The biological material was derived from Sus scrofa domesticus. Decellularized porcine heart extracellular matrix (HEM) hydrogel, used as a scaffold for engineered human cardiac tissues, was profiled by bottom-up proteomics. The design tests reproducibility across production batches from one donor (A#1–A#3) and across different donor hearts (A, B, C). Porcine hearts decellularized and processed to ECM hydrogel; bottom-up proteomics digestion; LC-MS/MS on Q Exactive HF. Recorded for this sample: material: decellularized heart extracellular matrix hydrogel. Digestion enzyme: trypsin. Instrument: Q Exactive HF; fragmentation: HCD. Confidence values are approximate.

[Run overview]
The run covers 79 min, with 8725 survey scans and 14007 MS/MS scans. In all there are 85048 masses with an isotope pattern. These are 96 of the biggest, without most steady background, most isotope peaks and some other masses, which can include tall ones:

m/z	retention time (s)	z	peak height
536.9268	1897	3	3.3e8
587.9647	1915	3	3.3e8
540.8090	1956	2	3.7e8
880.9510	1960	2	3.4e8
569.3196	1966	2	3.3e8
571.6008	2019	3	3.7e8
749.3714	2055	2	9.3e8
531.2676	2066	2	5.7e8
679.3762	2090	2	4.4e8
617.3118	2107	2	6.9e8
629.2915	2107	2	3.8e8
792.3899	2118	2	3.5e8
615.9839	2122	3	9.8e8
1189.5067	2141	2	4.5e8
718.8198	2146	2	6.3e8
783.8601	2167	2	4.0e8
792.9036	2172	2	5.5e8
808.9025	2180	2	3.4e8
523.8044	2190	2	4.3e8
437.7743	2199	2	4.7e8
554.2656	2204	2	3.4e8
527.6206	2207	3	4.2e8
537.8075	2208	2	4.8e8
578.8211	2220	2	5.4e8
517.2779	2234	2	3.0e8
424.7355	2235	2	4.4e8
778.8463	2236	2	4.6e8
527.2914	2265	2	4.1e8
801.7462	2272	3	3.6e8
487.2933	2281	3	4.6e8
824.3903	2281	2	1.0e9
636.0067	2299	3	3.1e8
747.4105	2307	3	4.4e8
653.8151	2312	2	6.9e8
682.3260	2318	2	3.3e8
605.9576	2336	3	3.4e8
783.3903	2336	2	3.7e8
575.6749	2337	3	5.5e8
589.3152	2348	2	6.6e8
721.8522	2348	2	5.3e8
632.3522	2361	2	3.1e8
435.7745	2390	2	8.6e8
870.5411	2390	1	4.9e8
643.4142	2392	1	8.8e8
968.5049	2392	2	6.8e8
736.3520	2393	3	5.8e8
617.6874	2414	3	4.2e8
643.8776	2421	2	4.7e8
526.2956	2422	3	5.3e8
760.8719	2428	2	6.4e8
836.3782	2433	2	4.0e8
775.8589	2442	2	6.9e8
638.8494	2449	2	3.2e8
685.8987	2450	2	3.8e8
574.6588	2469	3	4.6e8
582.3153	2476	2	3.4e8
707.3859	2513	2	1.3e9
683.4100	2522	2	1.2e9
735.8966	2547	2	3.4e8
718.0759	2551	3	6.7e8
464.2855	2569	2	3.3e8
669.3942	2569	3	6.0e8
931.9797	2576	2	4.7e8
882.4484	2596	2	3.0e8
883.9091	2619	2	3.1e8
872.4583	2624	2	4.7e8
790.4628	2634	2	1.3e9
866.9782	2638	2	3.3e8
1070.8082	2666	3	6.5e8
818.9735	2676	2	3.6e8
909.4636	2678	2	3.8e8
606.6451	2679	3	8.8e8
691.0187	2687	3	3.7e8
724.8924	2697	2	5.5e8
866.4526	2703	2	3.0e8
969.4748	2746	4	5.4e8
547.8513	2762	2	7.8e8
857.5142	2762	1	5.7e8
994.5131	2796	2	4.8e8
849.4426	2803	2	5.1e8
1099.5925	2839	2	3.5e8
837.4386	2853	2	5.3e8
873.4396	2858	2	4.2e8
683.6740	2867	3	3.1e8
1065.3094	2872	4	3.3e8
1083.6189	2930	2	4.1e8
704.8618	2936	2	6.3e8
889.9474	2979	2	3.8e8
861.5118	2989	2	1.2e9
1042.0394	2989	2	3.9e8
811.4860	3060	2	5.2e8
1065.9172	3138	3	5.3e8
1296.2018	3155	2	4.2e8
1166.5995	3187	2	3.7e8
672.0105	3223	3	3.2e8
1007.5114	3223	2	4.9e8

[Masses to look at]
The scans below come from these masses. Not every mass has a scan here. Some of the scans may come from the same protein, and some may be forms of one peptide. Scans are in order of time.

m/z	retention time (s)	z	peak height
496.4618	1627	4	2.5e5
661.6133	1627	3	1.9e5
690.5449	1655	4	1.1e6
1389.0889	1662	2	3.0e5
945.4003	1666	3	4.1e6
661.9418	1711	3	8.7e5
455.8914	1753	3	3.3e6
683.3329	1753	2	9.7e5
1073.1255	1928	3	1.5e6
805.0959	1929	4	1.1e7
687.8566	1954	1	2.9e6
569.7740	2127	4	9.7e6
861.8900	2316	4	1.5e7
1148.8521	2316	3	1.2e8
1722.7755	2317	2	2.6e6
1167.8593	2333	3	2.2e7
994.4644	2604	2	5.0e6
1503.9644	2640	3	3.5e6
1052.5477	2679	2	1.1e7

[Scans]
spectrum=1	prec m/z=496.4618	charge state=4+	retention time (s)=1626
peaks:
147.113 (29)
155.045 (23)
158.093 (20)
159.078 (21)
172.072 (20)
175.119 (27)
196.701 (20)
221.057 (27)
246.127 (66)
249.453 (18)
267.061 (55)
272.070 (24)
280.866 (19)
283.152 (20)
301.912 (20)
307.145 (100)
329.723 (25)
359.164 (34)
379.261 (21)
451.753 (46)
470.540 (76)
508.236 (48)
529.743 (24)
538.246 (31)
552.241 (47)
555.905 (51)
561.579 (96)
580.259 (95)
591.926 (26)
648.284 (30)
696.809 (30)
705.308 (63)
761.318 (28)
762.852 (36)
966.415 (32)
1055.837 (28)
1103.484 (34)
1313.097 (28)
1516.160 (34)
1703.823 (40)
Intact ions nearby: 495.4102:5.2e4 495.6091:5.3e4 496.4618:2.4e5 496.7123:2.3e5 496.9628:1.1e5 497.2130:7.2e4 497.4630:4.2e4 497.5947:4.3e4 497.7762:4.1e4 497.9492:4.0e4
Match: NGEC[Carbamidomethyl]INDRGSYHC[Carbamidomethyl]IC[Carbamidomethyl]K
How sure: 99%
Source protein: Fibrillin-1 (FBN1, Q9TV36)
Peak labels:
mz,ion
147.113,y1
155.045,b2-NH3
172.072,b2
307.145,y2
359.164,y5++
470.540,y11+++
508.236,y12+++
561.579,y13+++
580.259,y4
648.284,y10++
705.308,y11++

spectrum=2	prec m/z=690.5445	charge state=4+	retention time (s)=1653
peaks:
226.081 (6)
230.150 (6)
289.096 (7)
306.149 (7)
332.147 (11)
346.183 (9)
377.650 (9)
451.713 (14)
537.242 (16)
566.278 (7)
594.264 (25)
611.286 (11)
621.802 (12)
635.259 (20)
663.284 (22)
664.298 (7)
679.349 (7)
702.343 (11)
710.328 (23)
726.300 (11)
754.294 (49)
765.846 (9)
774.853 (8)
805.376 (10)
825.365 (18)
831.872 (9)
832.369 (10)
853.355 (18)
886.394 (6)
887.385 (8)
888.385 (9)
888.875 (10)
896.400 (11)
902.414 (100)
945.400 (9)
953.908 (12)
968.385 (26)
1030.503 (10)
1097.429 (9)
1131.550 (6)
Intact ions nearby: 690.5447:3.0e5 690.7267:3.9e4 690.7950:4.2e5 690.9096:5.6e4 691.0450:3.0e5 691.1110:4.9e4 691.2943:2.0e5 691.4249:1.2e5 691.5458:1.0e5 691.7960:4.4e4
Match: RPD[Dehydrated]GEGC[Carbamidomethyl]VDENEC[Carbamidomethyl]QTKPGIC[Carbamidomethyl]ENGR
How sure: 75%
Not ruled out: RPDGE[Dehydrated]GC[Carbamidomethyl]VDENEC[Carbamidomethyl]QTKPGIC[Carbamidomethyl]ENGR, 10%
These differ only in where the modification sits.
Source protein: Fibrillin-1 (FBN1, Q9TV36)
Peak labels (best match):
mz,ion
230.150,int(TK)
289.096,int(C[Carbamidomethyl]Q)
346.183,y3
377.650,b7++
451.713,y8++
537.242,b5
566.278,y10++
594.264,b6
621.802,y11-NH3++
635.259,y5
710.328,y12++
726.300,a7
754.294,b7
765.846,y13-H2O++
774.853,y13++
805.376,y7
825.365,a8
831.872,y14++
832.369,y14++ iso1
853.355,b8
887.385,y15-H2O++
896.400,y15++
902.414,y8
945.400,y16-NH3++
953.908,y16++
968.385,b9
1030.503,y9
1097.429,b10
1131.550,y10

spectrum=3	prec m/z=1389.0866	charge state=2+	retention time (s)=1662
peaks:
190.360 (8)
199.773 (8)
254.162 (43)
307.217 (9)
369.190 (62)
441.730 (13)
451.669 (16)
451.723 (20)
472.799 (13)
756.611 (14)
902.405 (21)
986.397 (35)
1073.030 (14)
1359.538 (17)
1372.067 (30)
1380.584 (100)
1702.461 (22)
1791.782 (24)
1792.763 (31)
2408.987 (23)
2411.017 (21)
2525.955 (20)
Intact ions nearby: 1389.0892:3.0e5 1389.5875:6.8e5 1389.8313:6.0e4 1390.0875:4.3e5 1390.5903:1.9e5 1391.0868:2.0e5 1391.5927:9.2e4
Match: RPDGEGC[Carbamidomethyl]VDENEC[Carbamidomethyl]QTKPGIC[Carbamidomethyl]ENGR
How sure: 60%
Source protein: Fibrillin-1 (FBN1, Q9TV36), if the peptide is right
Peak labels:
mz,ion
254.162,b2
369.190,b3
902.405,y8
986.397,b9
1380.584,precursor-NH3++
1791.782,y15
2408.987,y21

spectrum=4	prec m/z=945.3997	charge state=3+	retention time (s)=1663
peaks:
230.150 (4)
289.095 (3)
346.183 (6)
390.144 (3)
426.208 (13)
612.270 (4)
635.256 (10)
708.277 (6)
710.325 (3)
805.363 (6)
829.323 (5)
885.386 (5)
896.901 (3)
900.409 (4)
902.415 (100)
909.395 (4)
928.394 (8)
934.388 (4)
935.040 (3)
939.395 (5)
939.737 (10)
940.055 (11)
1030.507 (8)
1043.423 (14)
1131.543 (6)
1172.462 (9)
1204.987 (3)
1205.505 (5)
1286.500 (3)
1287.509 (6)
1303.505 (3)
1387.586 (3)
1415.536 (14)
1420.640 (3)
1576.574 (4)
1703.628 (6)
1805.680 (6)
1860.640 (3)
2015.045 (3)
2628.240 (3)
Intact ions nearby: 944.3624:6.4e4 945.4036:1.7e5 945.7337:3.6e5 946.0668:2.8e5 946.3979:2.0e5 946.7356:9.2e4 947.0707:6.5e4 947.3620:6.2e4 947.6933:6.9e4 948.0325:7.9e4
Match: [Carbamidomethyl]-RPDGEGC[Carbamidomethyl]VDENEC[Carbamidomethyl]QTKPGIC[Carbamidomethyl]ENGR
How sure: 70%
Source protein: Fibrillin-1 (FBN1, Q9TV36), if the peptide is right
Peak labels:
mz,ion
230.150,int(TK)
289.095,int(C[Carbamidomethyl]Q)
346.183,y3
390.144,int(C[Carbamidomethyl]QT)
426.208,b3
612.270,b5
635.256,y5
708.277,b12++
710.325,y12++
805.363,y7
829.323,b7
885.386,y8-NH3
902.415,y8
928.394,b8
939.395,precursor-H2O+++
939.737,precursor-NH3+++
1030.507,y9
1043.423,b9
1131.543,y10
1172.462,b10
1204.987,y21++
1286.500,b11
1415.536,b12
1703.628,b14

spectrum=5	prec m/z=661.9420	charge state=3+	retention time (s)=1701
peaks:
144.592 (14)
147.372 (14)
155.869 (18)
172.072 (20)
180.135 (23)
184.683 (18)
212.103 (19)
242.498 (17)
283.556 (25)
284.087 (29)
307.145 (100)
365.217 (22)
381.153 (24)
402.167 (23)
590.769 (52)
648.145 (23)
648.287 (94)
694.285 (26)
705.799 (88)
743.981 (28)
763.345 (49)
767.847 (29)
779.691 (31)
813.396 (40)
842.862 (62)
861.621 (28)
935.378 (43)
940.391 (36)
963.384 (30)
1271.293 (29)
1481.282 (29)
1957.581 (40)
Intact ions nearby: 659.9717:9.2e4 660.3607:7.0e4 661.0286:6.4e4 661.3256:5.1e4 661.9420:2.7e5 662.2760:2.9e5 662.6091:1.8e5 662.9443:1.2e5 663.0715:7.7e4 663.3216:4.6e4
Relative to scan 1, this peptide measures about 0.99 Da heavier. The peaks in common include scan 1's b2, y2 and y10++. Shifted by that mass, divided by the ion's charge: that scan's y11++ to 705.799.
Match: NGEC[Carbamidomethyl]IN[Deamidated]DRGSYHC[Carbamidomethyl]IC[Carbamidomethyl]K
How sure: 60%
Source protein: Fibrillin-1 (FBN1, Q9TV36), if the peptide is right
Peak labels:
mz,ion
172.072,b2
284.087,b3-NH3
307.145,y2
590.769,y9++
648.287,y10++
705.799,y11++
935.378,y15++

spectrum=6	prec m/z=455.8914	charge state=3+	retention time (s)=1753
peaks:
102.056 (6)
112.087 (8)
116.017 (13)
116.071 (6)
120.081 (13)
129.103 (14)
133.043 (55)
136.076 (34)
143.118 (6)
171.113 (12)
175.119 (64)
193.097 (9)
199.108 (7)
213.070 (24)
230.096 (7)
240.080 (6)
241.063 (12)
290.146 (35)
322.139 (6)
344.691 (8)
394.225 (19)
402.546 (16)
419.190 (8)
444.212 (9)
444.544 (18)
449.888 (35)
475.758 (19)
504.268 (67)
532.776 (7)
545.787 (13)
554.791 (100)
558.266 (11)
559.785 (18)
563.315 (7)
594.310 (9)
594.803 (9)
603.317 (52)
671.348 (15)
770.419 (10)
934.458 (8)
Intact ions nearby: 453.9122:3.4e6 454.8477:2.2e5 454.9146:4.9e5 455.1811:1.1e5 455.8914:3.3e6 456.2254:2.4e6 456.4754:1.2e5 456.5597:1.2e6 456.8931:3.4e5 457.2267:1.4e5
Match: C[Carbamidomethyl]PTGYVLREDR
How sure: 99%
Source protein: Fibrillin-1 (FBN1, Q9TV36)
Peak labels:
mz,ion
102.056,imm E
112.087,imm R-NH3
133.043,a1
136.076,imm Y
171.113,int(PT-CO)
175.119,y1
199.108,int(PT)
230.096,a2
240.080,b2-H2O
290.146,y2
322.139,int(TGY)
344.691,y5++
394.225,y6++
402.546,y10+++
419.190,y3
449.888,precursor-H2O+++
475.758,y7++
504.268,y8++
545.787,y9-H2O++
554.791,y9++
558.266,y4-NH3
594.310,y10-H2O++
594.803,y10-NH3++
603.317,y10++
671.348,y5-NH3
770.419,y6-NH3

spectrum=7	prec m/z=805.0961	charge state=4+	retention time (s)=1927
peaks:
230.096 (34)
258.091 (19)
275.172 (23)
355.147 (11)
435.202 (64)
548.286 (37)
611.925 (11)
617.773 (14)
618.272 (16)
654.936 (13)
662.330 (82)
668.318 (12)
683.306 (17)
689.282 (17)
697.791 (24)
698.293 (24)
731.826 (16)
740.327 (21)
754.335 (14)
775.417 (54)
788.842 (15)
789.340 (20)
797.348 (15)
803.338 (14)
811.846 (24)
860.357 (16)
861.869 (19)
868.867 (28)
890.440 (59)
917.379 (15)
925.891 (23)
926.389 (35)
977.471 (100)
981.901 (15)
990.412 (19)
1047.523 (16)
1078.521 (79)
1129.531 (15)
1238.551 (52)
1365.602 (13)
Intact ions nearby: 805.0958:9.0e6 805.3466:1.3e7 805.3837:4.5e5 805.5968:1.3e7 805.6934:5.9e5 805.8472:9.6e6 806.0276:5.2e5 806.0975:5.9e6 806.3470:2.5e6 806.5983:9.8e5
Match: C[Carbamidomethyl]PPGFTQHHTAC[Carbamidomethyl]IDNNEC[Carbamidomethyl]TSDINLC[Carbamidomethyl]GAK
How sure: 99%
Source protein: Fibrillin-1 (FBN1, Q9TV36)
Peak labels:
mz,ion
230.096,a2
258.091,b2
275.172,y3
355.147,b3
435.202,y4
548.286,y5
617.773,b11++
618.272,b11++ iso1
662.330,y6
668.318,int(PGFTQH)
689.282,b12-NH3++
697.791,b12++
698.293,b12++ iso1
754.335,b13++
775.417,y7
789.340,y14-H2O++
803.338,b14-NH3++
811.846,b14++
860.357,b15-NH3++
868.867,b15++
890.440,y8
917.379,b16-NH3++
925.891,b16++
926.389,b16++ iso1
977.471,y9
981.901,b17-NH3++
990.412,b17++
1078.521,y10
1238.551,y11

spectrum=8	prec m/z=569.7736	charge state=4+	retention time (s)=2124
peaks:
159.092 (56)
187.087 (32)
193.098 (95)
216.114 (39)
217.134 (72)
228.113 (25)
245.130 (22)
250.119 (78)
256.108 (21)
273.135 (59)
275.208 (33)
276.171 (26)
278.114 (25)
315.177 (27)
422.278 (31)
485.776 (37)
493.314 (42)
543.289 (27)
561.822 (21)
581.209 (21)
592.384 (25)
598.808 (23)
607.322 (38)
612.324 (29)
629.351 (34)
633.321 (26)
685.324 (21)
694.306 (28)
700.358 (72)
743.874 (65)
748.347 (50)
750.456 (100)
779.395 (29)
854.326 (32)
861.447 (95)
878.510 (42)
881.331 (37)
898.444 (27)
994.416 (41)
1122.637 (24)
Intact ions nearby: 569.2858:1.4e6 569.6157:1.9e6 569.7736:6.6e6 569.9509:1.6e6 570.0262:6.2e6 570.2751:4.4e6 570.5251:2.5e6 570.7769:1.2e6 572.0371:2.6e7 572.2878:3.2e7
Match: [Carbamidomethyl]-GWGPHC[Carbamidomethyl]EIC[Carbamidomethyl]PFQGTVAFKK
How sure: 50%
Not ruled out: GWGPH[Carbamidomethyl]C[Carbamidomethyl]EIC[Carbamidomethyl]PFQGTVAFKK, 20%
These differ only in where the modification sits.
Source protein: Fibrillin-1 (FBN1, Q9TV36), if the peptide is right
Peak labels (best match):
mz,ion
159.092,imm W
273.135,a2
275.208,y2
422.278,y3
493.314,y4
561.822,y10++
592.384,y5
633.321,y11-NH3++
750.456,y7
878.510,y8
881.331,b7
994.416,b8
1122.637,y10

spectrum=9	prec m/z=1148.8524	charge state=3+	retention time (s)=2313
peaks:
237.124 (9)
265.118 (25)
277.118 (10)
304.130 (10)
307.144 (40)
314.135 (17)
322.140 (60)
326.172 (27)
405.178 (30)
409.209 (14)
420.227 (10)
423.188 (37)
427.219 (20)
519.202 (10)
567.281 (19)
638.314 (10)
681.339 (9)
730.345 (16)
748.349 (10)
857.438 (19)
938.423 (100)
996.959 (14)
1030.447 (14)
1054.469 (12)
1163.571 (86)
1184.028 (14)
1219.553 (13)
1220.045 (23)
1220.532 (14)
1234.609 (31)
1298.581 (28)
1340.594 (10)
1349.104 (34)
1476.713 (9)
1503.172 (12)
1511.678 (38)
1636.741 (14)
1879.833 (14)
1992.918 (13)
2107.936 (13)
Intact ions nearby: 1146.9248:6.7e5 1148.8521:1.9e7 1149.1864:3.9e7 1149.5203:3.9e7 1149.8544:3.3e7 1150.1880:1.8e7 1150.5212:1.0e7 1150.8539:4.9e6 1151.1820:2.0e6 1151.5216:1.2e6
Match: TGYTPDITGTAC[Carbamidomethyl]VDLNEC[Carbamidomethyl]NQAPKPC[Carbamidomethyl]NFIC[Carbamidomethyl]K
How sure: 99%
Source protein: Fibrillin-1 (FBN1, Q9TV36)
Peak labels:
mz,ion
237.124,int(YT-CO)
265.118,int(YT)
304.130,b3-H2O
307.144,y2
314.135,int(TPD)
322.140,b3
326.172,int(PDI)
405.178,b4-H2O
420.227,y3
423.188,b4
427.219,int(TPDI)
519.202,int(PC[Carbamidomethyl]NF)
681.339,y5
730.345,b7-H2O
748.349,b7
938.423,y7
996.959,y16++
1054.469,y17++
1163.571,y9
1184.028,y19++
1220.532,b12-H2O
1234.609,y10
1298.581,y22++
1340.594,y23-NH3++
1349.104,y23++
1476.713,y12
1503.172,y26-NH3++
1511.678,y26++
1636.741,y13
1879.833,y15
1992.918,y16
2107.936,y17

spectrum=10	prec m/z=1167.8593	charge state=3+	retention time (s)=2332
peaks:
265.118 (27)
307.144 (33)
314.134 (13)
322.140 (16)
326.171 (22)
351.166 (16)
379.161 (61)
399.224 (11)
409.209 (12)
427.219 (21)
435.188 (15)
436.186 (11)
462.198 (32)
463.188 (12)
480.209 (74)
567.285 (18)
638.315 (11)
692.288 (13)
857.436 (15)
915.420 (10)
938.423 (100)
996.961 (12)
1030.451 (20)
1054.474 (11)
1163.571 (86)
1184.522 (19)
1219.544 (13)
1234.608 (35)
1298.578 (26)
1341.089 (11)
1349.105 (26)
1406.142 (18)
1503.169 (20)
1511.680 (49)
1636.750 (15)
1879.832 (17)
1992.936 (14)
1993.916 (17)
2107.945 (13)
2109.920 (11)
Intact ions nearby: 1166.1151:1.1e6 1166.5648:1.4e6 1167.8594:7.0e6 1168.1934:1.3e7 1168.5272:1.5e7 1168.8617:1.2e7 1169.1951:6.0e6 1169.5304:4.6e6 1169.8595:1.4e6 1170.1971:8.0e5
Compared with scan 9, this peptide measures about 57.02 Da heavier. Shared peaks include that scan's y13, y15, y16++, y17, y17++, y22++, y23++ and y26++. Shifted by that mass: that scan's b3 to 379.161, b4 to 480.209.
Match: [Carbamidomethyl]-TGYTPDITGTAC[Carbamidomethyl]VDLNEC[Carbamidomethyl]NQAPKPC[Carbamidomethyl]NFIC[Carbamidomethyl]K
How sure: 75%
Source protein: Fibrillin-1 (FBN1, Q9TV36), if the peptide is right
Peak labels:
mz,ion
265.118,int(YT)
307.144,y2
314.134,int(TPD)
322.140,int(GYT)
326.171,int(PDI)
351.166,a3
379.161,b3
427.219,int(TPDI)
462.198,b4-H2O
480.209,b4
692.288,b6
938.423,y7
996.961,y16++
1054.474,y17++
1163.571,y9
1219.544,y20++
1234.608,y10
1298.578,y22++
1349.105,y23++
1503.169,y26-NH3++
1511.680,y26++
1636.750,y13
1879.832,y15
2107.945,y17

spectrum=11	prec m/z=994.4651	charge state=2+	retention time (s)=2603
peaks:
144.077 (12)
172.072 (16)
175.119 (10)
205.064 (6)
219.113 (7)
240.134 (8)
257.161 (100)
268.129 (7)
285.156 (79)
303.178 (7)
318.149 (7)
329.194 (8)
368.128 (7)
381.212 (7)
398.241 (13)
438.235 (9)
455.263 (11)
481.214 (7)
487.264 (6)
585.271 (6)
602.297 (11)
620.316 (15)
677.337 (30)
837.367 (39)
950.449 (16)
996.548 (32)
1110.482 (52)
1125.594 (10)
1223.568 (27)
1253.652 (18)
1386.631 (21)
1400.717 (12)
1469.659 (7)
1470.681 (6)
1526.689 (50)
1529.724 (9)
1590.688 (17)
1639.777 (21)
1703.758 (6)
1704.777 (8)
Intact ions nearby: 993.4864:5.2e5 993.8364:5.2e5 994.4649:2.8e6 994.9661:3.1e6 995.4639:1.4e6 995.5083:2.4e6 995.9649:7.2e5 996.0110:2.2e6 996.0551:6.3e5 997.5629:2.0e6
Match: [Carbamidomethyl]-NLIGM[Oxidation]YIC[Carbamidomethyl]IC[Carbamidomethyl]GPGYQR
How sure: 70%
Source protein: Fibrillin-1 (FBN1, Q9TV36), if the peptide is right
Peak labels:
mz,ion
144.077,a1
172.072,b1
175.119,y1
205.064,int(GM[Oxidation])
257.161,a2
268.129,b2-NH3
285.156,b2
303.178,y2
318.149,int(IGM[Oxidation])
368.128,int(GM[Oxidation]Y)
381.212,b3-NH3
398.241,b3
438.235,b4-NH3
455.263,b4
481.214,int(IGM[Oxidation]Y)
585.271,b5-NH3
602.297,b5
620.316,y5
677.337,y6
837.367,y7
950.449,y8
1110.482,y9
1223.568,y10
1386.631,y11
1469.659,y12-CH4SO
1526.689,y13-CH4SO
1590.688,y13
1639.777,y14-CH4SO
1703.758,y14

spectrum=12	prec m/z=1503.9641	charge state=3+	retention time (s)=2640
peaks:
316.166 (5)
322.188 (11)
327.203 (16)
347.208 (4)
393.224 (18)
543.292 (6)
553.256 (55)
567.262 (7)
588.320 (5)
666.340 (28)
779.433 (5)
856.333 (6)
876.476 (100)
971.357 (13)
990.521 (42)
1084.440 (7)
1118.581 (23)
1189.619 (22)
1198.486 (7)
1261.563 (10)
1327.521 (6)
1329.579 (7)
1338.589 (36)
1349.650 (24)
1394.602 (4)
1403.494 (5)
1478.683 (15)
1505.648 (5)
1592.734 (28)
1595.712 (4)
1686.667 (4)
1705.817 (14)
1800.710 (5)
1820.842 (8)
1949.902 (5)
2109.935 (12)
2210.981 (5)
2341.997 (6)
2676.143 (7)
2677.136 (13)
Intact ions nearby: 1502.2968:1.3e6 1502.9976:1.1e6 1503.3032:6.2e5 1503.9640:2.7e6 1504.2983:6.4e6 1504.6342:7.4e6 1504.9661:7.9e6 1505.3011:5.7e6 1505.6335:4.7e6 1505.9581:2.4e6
Match: no peptide assigned

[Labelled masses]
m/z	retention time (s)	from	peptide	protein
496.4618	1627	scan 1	NGEC[Carbamidomethyl]INDRGSYHC[Carbamidomethyl]IC[Carbamidomethyl]K	FBN1
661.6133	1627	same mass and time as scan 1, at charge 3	NGEC[Carbamidomethyl]INDRGSYHC[Carbamidomethyl]IC[Carbamidomethyl]K	FBN1
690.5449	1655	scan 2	RPD[Dehydrated]GEGC[Carbamidomethyl]VDENEC[Carbamidomethyl]QTKPGIC[Carbamidomethyl]ENGR (site uncertain)	FBN1
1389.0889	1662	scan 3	RPDGEGC[Carbamidomethyl]VDENEC[Carbamidomethyl]QTKPGIC[Carbamidomethyl]ENGR (uncertain)	FBN1, if the peptide is right
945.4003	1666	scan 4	[Carbamidomethyl]-RPDGEGC[Carbamidomethyl]VDENEC[Carbamidomethyl]QTKPGIC[Carbamidomethyl]ENGR (uncertain)	FBN1, if the peptide is right
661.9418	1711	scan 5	NGEC[Carbamidomethyl]IN[Deamidated]DRGSYHC[Carbamidomethyl]IC[Carbamidomethyl]K (uncertain)	FBN1, if the peptide is right
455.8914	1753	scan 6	C[Carbamidomethyl]PTGYVLREDR	FBN1
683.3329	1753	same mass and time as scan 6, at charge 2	C[Carbamidomethyl]PTGYVLREDR	FBN1
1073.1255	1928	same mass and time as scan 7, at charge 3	C[Carbamidomethyl]PPGFTQHHTAC[Carbamidomethyl]IDNNEC[Carbamidomethyl]TSDINLC[Carbamidomethyl]GAK	FBN1
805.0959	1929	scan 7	C[Carbamidomethyl]PPGFTQHHTAC[Carbamidomethyl]IDNNEC[Carbamidomethyl]TSDINLC[Carbamidomethyl]GAK	FBN1
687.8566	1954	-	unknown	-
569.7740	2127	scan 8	[Carbamidomethyl]-GWGPHC[Carbamidomethyl]EIC[Carbamidomethyl]PFQGTVAFKK (uncertain)	FBN1, if the peptide is right
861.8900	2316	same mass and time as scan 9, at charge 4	TGYTPDITGTAC[Carbamidomethyl]VDLNEC[Carbamidomethyl]NQAPKPC[Carbamidomethyl]NFIC[Carbamidomethyl]K	FBN1
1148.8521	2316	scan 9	TGYTPDITGTAC[Carbamidomethyl]VDLNEC[Carbamidomethyl]NQAPKPC[Carbamidomethyl]NFIC[Carbamidomethyl]K	FBN1
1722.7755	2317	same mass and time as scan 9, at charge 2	TGYTPDITGTAC[Carbamidomethyl]VDLNEC[Carbamidomethyl]NQAPKPC[Carbamidomethyl]NFIC[Carbamidomethyl]K	FBN1
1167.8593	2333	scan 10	[Carbamidomethyl]-TGYTPDITGTAC[Carbamidomethyl]VDLNEC[Carbamidomethyl]NQAPKPC[Carbamidomethyl]NFIC[Carbamidomethyl]K (uncertain)	FBN1, if the peptide is right
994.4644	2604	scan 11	[Carbamidomethyl]-NLIGM[Oxidation]YIC[Carbamidomethyl]IC[Carbamidomethyl]GPGYQR (uncertain)	FBN1, if the peptide is right
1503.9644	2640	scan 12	unknown	-
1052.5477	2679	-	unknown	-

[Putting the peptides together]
- Scans 1, 2, 6, 7 and 9: 5 peptides of Fibrillin-1 (FBN1, Q9TV36). These scans cover residues 2232-2242, 2283-2306, 2415-2460 and 2511-2538 of its 2871 residues. Scans 3, 4, 5, 8, 10 and 11 may belong here too.